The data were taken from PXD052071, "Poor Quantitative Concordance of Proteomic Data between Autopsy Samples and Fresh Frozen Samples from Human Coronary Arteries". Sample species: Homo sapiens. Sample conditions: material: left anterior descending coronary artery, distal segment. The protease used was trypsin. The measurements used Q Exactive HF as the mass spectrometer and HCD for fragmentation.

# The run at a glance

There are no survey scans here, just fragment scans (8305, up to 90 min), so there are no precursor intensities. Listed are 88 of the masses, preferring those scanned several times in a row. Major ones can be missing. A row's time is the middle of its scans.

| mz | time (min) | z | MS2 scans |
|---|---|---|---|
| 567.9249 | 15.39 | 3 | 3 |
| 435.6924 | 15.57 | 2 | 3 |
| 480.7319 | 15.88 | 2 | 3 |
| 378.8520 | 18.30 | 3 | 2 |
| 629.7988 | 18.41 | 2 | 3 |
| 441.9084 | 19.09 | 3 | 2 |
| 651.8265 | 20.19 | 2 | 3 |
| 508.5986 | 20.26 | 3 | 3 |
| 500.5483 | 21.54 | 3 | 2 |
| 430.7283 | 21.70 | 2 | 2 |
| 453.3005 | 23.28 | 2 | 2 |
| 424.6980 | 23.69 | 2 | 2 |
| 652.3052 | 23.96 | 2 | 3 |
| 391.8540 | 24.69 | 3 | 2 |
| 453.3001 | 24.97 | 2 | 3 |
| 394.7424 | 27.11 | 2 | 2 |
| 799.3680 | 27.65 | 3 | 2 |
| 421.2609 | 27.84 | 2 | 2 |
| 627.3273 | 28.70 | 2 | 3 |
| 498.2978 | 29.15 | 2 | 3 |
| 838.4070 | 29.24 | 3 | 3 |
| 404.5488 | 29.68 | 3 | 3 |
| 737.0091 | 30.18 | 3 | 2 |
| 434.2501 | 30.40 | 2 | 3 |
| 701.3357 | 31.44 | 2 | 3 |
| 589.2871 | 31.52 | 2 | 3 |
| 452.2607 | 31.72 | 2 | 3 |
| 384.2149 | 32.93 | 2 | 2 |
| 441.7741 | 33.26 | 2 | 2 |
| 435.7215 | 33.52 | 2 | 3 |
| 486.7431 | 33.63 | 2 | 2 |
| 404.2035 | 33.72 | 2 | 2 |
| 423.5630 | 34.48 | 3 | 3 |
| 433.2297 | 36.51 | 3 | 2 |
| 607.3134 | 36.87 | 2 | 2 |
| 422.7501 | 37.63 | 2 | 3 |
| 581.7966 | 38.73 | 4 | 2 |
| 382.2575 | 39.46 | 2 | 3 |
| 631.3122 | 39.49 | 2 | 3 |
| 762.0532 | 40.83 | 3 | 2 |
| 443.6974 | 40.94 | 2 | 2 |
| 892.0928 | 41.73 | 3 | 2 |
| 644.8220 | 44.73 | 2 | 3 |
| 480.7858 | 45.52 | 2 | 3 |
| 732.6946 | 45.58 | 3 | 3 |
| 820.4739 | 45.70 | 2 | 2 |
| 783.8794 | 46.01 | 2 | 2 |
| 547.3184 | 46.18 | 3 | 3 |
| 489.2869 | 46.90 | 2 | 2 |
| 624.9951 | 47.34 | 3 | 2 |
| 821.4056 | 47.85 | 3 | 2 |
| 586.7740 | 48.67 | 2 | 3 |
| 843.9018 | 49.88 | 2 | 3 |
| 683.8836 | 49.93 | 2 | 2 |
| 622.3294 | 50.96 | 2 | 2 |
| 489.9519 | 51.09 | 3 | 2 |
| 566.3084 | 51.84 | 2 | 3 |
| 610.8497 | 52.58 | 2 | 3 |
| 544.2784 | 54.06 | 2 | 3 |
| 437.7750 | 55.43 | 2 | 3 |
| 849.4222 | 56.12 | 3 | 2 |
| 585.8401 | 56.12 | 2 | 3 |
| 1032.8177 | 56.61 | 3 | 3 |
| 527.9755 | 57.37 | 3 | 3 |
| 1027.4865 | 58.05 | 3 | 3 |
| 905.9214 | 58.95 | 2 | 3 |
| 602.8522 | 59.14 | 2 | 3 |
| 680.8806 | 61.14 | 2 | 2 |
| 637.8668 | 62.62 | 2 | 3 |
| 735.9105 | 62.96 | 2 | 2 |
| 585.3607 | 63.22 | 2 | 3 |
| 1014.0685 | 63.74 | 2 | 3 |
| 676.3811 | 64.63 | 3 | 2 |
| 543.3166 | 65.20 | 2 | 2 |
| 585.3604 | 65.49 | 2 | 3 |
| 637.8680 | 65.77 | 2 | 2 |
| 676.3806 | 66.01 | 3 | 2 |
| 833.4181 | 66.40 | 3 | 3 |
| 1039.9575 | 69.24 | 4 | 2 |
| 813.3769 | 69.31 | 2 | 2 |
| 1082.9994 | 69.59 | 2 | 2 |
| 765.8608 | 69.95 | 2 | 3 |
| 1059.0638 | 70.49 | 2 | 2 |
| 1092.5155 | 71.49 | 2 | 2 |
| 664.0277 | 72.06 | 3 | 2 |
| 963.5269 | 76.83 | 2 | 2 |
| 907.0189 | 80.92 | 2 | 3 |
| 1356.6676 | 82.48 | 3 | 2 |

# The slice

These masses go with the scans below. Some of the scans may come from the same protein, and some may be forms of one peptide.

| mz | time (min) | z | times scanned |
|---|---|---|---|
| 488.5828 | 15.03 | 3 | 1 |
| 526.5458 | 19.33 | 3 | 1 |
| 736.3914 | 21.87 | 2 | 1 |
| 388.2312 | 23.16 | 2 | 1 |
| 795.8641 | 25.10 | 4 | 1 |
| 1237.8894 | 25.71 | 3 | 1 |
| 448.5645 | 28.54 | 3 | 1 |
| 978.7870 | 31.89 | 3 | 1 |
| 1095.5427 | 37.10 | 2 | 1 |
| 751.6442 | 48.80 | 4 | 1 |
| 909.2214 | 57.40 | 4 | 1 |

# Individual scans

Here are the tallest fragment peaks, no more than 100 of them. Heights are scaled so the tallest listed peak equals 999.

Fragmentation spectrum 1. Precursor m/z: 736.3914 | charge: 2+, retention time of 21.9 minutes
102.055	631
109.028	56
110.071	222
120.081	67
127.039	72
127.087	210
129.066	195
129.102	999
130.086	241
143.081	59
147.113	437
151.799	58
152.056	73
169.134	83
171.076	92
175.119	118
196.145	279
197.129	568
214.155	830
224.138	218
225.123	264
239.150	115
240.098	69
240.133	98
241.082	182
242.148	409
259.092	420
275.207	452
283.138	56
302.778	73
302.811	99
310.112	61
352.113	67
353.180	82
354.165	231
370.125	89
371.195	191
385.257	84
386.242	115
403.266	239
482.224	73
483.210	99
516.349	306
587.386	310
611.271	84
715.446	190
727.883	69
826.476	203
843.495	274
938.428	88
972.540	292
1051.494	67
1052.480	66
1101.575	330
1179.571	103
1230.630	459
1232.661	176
Call: QLEEEQQALQKK (very strong)
Protein: Tropomyosin beta chain (TPM2, P07951)
Assigned peaks: 102.055 -> imm. E; 129.102 -> y1-H2O; 130.086 -> y1-NH3; 147.113 -> y1; 214.155 -> a2; 224.138 -> b2-H2O; 225.123 -> b2-NH3; 241.082 -> int EE-H2O; 242.148 -> b2; 259.092 -> int EE; 275.207 -> y2; 353.180 -> b3-H2O; 354.165 -> b3-NH3; 371.195 -> b3; 385.257 -> y3-H2O; 386.242 -> y3-NH3; 403.266 -> y3; 482.224 -> b4-H2O; 483.210 -> b4-NH3; 516.349 -> y4; 587.386 -> y5; 611.271 -> b5-H2O; 715.446 -> y6; 727.883 -> precursor-NH3²⁺; 826.476 -> y7-NH3; 843.495 -> y7; 938.428 -> b8-H2O; 972.540 -> y8; 1051.494 -> b9-H2O; 1052.480 -> b9-NH3; 1101.575 -> y9; 1179.571 -> b10-H2O; 1230.630 -> y10

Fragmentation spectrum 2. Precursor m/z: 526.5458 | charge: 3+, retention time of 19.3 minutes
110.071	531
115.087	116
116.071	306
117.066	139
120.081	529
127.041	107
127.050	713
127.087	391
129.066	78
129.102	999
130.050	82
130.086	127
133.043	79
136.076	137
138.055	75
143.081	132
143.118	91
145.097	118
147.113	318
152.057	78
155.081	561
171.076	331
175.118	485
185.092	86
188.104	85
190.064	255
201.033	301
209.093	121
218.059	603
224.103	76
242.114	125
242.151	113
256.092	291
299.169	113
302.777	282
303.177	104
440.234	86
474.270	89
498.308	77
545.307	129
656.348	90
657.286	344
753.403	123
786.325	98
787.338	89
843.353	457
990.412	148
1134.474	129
Call: GC(+57.02)EPGSFGEGC(+57.02)HQR (very strong)
Protein: Multiple epidermal growth factor-like domains protein 6 (MEGF6, O75095)
Assigned peaks: 110.071 -> imm. H; 120.081 -> imm. F; 133.043 -> imm. C(cam); 175.118 -> y1; 190.064 -> a2; 218.059 -> b2; 224.103 -> int PGS-H2O; 242.114 -> int PGS; 303.177 -> y2; 440.234 -> y3; 657.286 -> y5; 786.325 -> y6; 843.353 -> y7; 990.412 -> y8; 1134.474 -> y10

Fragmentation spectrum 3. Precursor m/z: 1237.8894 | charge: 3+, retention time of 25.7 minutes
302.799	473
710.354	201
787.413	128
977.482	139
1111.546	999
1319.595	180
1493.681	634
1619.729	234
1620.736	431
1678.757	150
Call: VGDRGPAGPP(+15.99)GGP(+15.99)GDKGDP(+15.99)GEDGQP(+15.99)GPDGP(+15.99)PGPAGTTGQR (very weak)
Protein: Collagen alpha-2(V) chain (COL5A2, P05997), if the peptide is right
Assigned peaks: 710.354 -> b8; 787.413 -> y8; 977.482 -> b11; 1111.546 -> y12; 1319.595 -> b15; 1493.681 -> y16; 1619.729 -> b18; 1620.736 -> b18+i; 1678.757 -> y18

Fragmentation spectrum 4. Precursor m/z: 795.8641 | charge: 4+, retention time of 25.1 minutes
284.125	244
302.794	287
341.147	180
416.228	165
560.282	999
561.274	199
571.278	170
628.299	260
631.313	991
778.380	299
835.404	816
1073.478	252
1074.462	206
Call: GPEGPP(+15.99)GKP(+15.99)GEDGEP(+15.99)GRNGNP(+15.99)GEVGFAGSP(+15.99)GAR (very weak)
Protein: Collagen alpha-2(V) chain (COL5A2, P05997), if the peptide is right
Assigned peaks: 284.125 -> b3; 341.147 -> b4; 416.228 -> y4; 560.282 -> y6; 631.313 -> y7; 778.380 -> y8; 835.404 -> y9; 1073.478 -> y22²⁺

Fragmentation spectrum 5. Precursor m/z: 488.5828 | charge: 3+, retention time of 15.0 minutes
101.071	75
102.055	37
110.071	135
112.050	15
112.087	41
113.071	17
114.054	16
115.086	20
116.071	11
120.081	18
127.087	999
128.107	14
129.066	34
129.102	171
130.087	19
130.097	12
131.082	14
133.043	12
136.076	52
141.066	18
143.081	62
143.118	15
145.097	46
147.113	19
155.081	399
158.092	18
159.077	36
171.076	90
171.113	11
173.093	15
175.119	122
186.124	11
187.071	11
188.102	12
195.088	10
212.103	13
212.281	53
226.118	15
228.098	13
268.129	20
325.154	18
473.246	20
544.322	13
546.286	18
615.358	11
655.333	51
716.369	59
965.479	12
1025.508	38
Call: GPP(+15.99)GPP(+15.99)GRP(+15.99)GNSGIR (very weak)
Protein: Collagen alpha-1(XII) chain (COL12A1, Q99715), if the peptide is right
Assigned peaks: 112.087 -> imm. R-NH3; 127.087 -> a2; 143.081 -> int P(+15.99)G-CO; 143.118 -> int GI-CO; 155.081 -> b2; 158.092 -> y1-NH3; 171.076 -> int P(+15.99)G; 171.113 -> int GI; 175.119 -> y1; 268.129 -> b3; 325.154 -> b4; 655.333 -> y13²⁺; 716.369 -> y7; 1025.508 -> y10-NH3

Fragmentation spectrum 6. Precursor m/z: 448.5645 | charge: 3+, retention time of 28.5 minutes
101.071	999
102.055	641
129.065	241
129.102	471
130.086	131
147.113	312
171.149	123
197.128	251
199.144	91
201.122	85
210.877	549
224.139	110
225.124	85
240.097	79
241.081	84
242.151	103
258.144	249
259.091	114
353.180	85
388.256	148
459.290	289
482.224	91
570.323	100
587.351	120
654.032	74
Against scan 1, this peptide measures about 128.10 Da lighter. Shared peaks include scan 1's b2 and y1. Shifted by that mass: scan 1's y4 to 388.256 (y3 here), y5 to 459.290 (y4 here), y6 to 587.351 (y5 here).
Call: QLEEEQQALQK (very strong)
Protein: Tropomyosin beta chain (TPM2, P07951)
Assigned peaks: 101.071 -> a1; 102.055 -> imm. E; 129.102 -> y1-H2O; 130.086 -> y1-NH3; 147.113 -> y1; 224.139 -> b2-H2O; 225.124 -> b2-NH3; 241.081 -> int EE-H2O; 242.151 -> b2; 258.144 -> y2-NH3; 259.091 -> int EE; 353.180 -> b3-H2O; 388.256 -> y3; 459.290 -> y4; 482.224 -> b4-H2O; 570.323 -> y5-NH3; 587.351 -> y5

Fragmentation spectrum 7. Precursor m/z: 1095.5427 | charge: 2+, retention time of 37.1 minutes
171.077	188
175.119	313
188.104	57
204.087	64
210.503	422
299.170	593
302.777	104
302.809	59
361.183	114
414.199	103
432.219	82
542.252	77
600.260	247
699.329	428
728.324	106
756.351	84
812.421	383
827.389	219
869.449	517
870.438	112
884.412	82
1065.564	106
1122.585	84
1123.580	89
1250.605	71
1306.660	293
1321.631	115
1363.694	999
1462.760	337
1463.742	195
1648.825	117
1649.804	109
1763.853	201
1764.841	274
Call: GAP(+15.99)GKDGEVGPSGPVGPP(+15.99)GLAGER (moderate)
Protein: Collagen alpha-2(V) chain (COL5A2, P05997), if the peptide is right
Assigned peaks: 171.077 -> int P(+15.99)G; 175.119 -> y1; 299.170 -> int P(+15.99)GK; 361.183 -> y3; 414.199 -> int P(+15.99)GKD; 432.219 -> y4; 542.252 -> b6; 600.260 -> int P(+15.99)GKDGE; 728.324 -> b8; 812.421 -> y8; 827.389 -> b9; 869.449 -> y9; 884.412 -> b10; 1065.564 -> y11; 1122.585 -> y12; 1123.580 -> y12+i; 1306.660 -> y14; 1321.631 -> b15; 1363.694 -> y15; 1462.760 -> y16; 1648.825 -> y18; 1763.853 -> y19; 1764.841 -> y19+i

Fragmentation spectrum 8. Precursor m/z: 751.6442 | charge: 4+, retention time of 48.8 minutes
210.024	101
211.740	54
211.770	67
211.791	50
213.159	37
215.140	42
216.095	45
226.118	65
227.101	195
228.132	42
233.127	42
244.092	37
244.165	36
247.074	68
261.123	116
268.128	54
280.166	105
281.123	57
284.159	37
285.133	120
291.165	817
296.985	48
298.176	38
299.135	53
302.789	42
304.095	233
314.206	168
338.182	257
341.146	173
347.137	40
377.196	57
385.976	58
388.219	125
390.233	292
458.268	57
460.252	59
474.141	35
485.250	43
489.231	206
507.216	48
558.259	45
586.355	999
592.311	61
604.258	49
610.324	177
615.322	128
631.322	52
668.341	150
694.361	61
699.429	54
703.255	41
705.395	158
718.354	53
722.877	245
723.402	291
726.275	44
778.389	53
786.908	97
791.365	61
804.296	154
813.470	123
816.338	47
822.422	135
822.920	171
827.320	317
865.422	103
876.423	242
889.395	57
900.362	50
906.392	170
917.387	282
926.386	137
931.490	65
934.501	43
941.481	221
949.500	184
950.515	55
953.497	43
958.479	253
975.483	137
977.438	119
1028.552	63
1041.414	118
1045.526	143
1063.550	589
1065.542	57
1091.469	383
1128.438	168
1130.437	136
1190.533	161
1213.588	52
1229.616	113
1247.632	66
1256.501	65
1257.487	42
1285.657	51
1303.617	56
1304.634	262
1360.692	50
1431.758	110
Call: EGGPLRLPENPSLAQGSAGTLPASSRPTSR (strong)
Protein: Multiple epidermal growth factor-like domains protein 6 (MEGF6, O75095)
Assigned peaks: 216.095 -> a3; 244.092 -> b3; 280.166 -> int PSL-H2O; 281.123 -> int NPS-H2O; 298.176 -> int PSL; 299.135 -> int NPS; 341.146 -> b4; 460.252 -> y4; 592.311 -> b6-H2O; 610.324 -> b6; 615.322 -> y12²⁺; 694.361 -> y14²⁺; 705.395 -> b7-H2O; 722.877 -> y15²⁺; 723.402 -> b7; 778.389 -> y16-NH3²⁺; 786.908 -> y16²⁺; 822.422 -> y17²⁺; 822.920 -> y17²⁺+i; 931.490 -> b9-H2O; 941.481 -> y9-NH3; 949.500 -> b9; 958.479 -> b20-NH3²⁺; 1045.526 -> b10-H2O; 1063.550 -> b10; 1229.616 -> b12-H2O; 1247.632 -> b12; 1431.758 -> b14

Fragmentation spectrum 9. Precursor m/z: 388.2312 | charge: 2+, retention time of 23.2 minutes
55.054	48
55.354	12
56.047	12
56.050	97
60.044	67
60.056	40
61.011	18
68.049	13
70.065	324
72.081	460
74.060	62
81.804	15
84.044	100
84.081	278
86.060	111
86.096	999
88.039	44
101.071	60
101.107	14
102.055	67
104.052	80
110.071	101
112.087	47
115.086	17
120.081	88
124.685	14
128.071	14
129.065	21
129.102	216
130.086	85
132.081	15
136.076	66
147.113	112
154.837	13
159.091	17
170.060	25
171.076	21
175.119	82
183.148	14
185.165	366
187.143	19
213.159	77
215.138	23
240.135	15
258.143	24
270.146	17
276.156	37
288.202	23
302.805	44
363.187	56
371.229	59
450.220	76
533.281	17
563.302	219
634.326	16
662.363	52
Call: LVLSSEK (very strong)
Protein: Complement C3 (C3, P01024) (or a close relative)
Assigned peaks: 60.044 -> imm. S; 72.081 -> imm. V; 84.044 -> imm. E-H2O; 84.081 -> imm. K-NH3; 86.096 -> imm. L/I; 101.107 -> imm. K; 102.055 -> imm. E; 129.102 -> y1-H2O; 130.086 -> y1-NH3; 147.113 -> y1; 185.165 -> a2; 213.159 -> b2; 258.143 -> y2-H2O; 276.156 -> y2; 363.187 -> y3; 450.220 -> y4; 563.302 -> y5

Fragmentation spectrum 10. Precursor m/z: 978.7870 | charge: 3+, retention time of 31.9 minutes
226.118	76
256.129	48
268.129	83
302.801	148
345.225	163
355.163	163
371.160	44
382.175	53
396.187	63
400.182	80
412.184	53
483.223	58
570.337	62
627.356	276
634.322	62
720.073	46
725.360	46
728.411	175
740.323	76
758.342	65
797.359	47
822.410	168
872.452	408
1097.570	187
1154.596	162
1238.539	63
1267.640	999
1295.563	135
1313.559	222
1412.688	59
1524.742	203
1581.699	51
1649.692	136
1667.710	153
Call: GPTGSP(+15.99)GTSGP(+15.99)P(+15.99)GSAGPP(+15.99)GSP(+15.99)GPQGSTGPQGIR (very weak)
Protein: Collagen alpha-2(V) chain (COL5A2, P05997), if the peptide is right
Assigned peaks: 226.118 -> int PQ; 256.129 -> b3; 268.129 -> int GPP(+15.99); 345.225 -> y3; 355.163 -> int PP(+15.99)GS; 382.175 -> b5-H2O; 396.187 -> int P(+15.99)GPQ; 400.182 -> b5; 483.223 -> int P(+15.99)GSAGP; 570.337 -> y5; 627.356 -> y6; 634.322 -> y13²⁺; 728.411 -> y7; 740.323 -> b9-H2O; 872.452 -> y9; 1097.570 -> y11; 1154.596 -> y12; 1238.539 -> b15-H2O; 1267.640 -> y13; 1295.563 -> b16-H2O; 1313.559 -> b16; 1524.742 -> y16; 1649.692 -> b20-H2O; 1667.710 -> b20

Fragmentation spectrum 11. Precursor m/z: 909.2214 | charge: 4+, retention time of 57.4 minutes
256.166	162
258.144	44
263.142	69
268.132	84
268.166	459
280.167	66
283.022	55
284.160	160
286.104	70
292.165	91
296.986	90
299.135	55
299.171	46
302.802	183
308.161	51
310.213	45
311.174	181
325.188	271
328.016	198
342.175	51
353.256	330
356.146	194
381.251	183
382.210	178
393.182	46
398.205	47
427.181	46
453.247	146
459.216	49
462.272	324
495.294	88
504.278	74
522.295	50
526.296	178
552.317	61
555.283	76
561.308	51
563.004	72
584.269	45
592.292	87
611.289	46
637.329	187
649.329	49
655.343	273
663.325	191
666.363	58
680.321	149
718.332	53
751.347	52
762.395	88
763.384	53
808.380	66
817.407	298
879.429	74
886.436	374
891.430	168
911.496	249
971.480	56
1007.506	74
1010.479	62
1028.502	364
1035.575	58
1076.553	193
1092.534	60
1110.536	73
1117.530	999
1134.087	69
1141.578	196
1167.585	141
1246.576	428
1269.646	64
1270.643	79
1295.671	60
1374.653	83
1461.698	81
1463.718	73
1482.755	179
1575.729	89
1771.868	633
Call: VYKAPEEPNIQVNPLGIPVNSKEPEEVATC(+57.02)VGR (very strong)
Protein: Cell surface glycoprotein MUC18 (MCAM, P43121)
Assigned peaks: 258.144 -> int KE; 263.142 -> b2; 268.166 -> int PLG; 280.167 -> b5²⁺; 292.165 -> int YK; 310.213 -> int IPV; 311.174 -> int VNP; 325.188 -> int PNI; 342.175 -> int QVN; 356.146 -> int PEE; 381.251 -> int PLGI; 382.210 -> int NPLG; 398.205 -> int PVNS; 427.181 -> int APEE; 453.247 -> int PNIQ; 459.216 -> int NSKE; 462.272 -> b4; 526.296 -> int PVNSK; 552.317 -> int PNIQV; 592.292 -> y5; 655.343 -> int PVNSKE; 663.325 -> y6; 680.321 -> int PEEPNI; 762.395 -> y7; 817.407 -> b7; 886.436 -> y16²⁺; 891.430 -> y8; 971.480 -> y18²⁺; 1010.479 -> b9-H2O; 1028.502 -> b9; 1076.553 -> y20²⁺; 1117.530 -> y10; 1141.578 -> b10; 1246.576 -> y11; 1269.646 -> b11; 1270.643 -> b11+i; 1374.653 -> y12; 1461.698 -> y13; 1482.755 -> b13; 1575.729 -> y14; 1771.868 -> y16

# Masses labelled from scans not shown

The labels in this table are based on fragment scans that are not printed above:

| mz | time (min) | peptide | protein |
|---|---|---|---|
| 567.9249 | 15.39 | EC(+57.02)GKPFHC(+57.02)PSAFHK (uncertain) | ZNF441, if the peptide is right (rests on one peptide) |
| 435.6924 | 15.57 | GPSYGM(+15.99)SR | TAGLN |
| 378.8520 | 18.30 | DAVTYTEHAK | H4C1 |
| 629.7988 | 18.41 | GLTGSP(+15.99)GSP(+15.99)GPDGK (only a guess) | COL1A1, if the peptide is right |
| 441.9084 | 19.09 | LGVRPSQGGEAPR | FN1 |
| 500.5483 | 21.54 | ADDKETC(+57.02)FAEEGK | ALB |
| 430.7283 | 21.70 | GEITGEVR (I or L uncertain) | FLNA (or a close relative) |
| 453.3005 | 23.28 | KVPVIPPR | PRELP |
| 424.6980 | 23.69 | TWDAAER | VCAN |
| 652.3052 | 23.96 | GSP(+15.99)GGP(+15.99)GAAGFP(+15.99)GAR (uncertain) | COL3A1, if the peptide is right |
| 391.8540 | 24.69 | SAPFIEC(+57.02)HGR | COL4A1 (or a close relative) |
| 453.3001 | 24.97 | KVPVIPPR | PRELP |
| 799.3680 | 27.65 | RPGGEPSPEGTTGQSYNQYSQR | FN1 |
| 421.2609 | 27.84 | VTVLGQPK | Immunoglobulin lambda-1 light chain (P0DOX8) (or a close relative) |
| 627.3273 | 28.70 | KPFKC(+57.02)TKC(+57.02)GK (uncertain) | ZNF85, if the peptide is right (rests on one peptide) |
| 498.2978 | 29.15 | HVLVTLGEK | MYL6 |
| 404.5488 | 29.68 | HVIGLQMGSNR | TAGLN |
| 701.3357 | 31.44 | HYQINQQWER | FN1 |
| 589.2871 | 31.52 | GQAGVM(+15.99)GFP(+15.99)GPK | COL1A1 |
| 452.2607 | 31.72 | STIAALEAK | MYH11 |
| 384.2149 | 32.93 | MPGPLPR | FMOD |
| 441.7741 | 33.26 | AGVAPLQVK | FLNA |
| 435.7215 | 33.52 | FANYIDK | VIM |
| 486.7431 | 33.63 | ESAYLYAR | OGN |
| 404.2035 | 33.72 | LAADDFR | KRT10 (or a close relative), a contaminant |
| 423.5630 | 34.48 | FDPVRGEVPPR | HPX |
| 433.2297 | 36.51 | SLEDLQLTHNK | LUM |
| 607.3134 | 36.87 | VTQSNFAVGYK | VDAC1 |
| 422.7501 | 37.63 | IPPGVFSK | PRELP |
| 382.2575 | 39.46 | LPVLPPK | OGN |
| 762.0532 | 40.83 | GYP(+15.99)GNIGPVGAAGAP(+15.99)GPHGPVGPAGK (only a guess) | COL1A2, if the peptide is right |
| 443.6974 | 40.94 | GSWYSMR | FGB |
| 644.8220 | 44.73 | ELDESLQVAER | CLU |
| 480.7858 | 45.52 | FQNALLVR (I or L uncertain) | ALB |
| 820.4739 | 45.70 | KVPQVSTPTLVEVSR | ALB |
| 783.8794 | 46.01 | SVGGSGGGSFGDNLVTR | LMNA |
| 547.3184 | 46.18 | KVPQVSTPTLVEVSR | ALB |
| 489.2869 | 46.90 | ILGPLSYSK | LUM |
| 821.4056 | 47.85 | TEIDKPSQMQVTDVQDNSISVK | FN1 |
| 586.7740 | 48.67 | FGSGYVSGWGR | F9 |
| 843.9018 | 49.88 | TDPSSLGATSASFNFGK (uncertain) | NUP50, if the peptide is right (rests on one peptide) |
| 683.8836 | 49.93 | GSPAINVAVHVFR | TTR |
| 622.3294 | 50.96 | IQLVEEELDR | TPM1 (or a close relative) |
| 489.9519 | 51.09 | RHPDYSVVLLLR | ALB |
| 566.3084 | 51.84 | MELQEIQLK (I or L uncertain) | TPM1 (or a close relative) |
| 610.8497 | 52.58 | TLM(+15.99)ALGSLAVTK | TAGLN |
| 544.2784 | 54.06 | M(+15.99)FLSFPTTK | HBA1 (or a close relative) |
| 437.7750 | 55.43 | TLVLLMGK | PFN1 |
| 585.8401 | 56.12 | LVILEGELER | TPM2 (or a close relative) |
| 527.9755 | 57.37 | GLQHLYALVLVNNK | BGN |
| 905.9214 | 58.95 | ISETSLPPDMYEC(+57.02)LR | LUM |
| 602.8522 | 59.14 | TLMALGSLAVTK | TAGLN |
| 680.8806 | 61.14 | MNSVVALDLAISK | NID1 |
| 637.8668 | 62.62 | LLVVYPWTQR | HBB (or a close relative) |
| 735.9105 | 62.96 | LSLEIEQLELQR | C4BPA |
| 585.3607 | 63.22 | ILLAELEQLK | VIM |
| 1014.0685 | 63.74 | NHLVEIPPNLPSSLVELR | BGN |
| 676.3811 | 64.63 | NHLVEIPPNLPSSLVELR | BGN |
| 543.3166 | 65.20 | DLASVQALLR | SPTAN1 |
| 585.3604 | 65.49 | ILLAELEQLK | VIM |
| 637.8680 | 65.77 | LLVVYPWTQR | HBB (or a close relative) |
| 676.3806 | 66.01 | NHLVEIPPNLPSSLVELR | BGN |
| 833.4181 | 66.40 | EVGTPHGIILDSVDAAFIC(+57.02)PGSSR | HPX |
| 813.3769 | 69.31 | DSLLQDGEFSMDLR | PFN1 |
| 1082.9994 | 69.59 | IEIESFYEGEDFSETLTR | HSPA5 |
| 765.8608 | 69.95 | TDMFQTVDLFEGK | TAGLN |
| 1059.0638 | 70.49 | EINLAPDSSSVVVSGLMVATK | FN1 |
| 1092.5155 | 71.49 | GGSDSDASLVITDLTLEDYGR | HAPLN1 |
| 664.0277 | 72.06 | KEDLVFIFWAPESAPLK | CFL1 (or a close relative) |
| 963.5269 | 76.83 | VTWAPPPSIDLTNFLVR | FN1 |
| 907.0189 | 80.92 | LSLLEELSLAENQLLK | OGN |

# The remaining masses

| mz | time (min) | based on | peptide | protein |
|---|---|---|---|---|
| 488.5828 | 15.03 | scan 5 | GPP(+15.99)GPP(+15.99)GRP(+15.99)GNSGIR (only a guess) | COL12A1, if the peptide is right |
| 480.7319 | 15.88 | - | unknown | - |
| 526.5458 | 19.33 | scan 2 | GC(+57.02)EPGSFGEGC(+57.02)HQR | MEGF6 |
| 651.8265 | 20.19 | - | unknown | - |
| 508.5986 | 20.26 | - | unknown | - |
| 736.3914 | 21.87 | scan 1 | QLEEEQQALQKK | TPM2 |
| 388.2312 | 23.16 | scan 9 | LVLSSEK | C3 (or a close relative) |
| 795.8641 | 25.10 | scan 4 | GPEGPP(+15.99)GKP(+15.99)GEDGEP(+15.99)GRNGNP(+15.99)GEVGFAGSP(+15.99)GAR (only a guess) | COL5A2, if the peptide is right |
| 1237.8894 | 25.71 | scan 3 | VGDRGPAGPP(+15.99)GGP(+15.99)GDKGDP(+15.99)GEDGQP(+15.99)GPDGP(+15.99)PGPAGTTGQR (only a guess) | COL5A2, if the peptide is right |
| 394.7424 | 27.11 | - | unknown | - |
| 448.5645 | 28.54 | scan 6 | QLEEEQQALQK | TPM2 |
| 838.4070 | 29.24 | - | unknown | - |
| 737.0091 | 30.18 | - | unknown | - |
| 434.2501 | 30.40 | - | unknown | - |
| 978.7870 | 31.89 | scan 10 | GPTGSP(+15.99)GTSGP(+15.99)P(+15.99)GSAGPP(+15.99)GSP(+15.99)GPQGSTGPQGIR (only a guess) | COL5A2, if the peptide is right |
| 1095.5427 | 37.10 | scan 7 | GAP(+15.99)GKDGEVGPSGPVGPP(+15.99)GLAGER (uncertain) | COL5A2, if the peptide is right |
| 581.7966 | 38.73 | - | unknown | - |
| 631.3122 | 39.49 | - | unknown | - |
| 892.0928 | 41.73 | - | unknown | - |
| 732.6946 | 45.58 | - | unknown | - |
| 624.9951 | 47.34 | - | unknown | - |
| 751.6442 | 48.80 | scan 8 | EGGPLRLPENPSLAQGSAGTLPASSRPTSR | MEGF6 |
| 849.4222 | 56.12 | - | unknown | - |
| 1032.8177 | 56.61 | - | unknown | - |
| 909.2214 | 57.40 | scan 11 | VYKAPEEPNIQVNPLGIPVNSKEPEEVATC(+57.02)VGR | MCAM |
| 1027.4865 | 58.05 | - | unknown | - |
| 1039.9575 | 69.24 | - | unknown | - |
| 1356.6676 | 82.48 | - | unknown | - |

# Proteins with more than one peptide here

- Scans 1 and 6: 2 peptides of Tropomyosin beta chain (TPM2, P07951). These scans cover residues 38-49 of its 284 residues.
- Scans 2 and 8: 2 peptides of Multiple epidermal growth factor-like domains protein 6 (MEGF6, O75095). These scans cover residues 1420-1433 and 1505-1534 of its 1541 residues.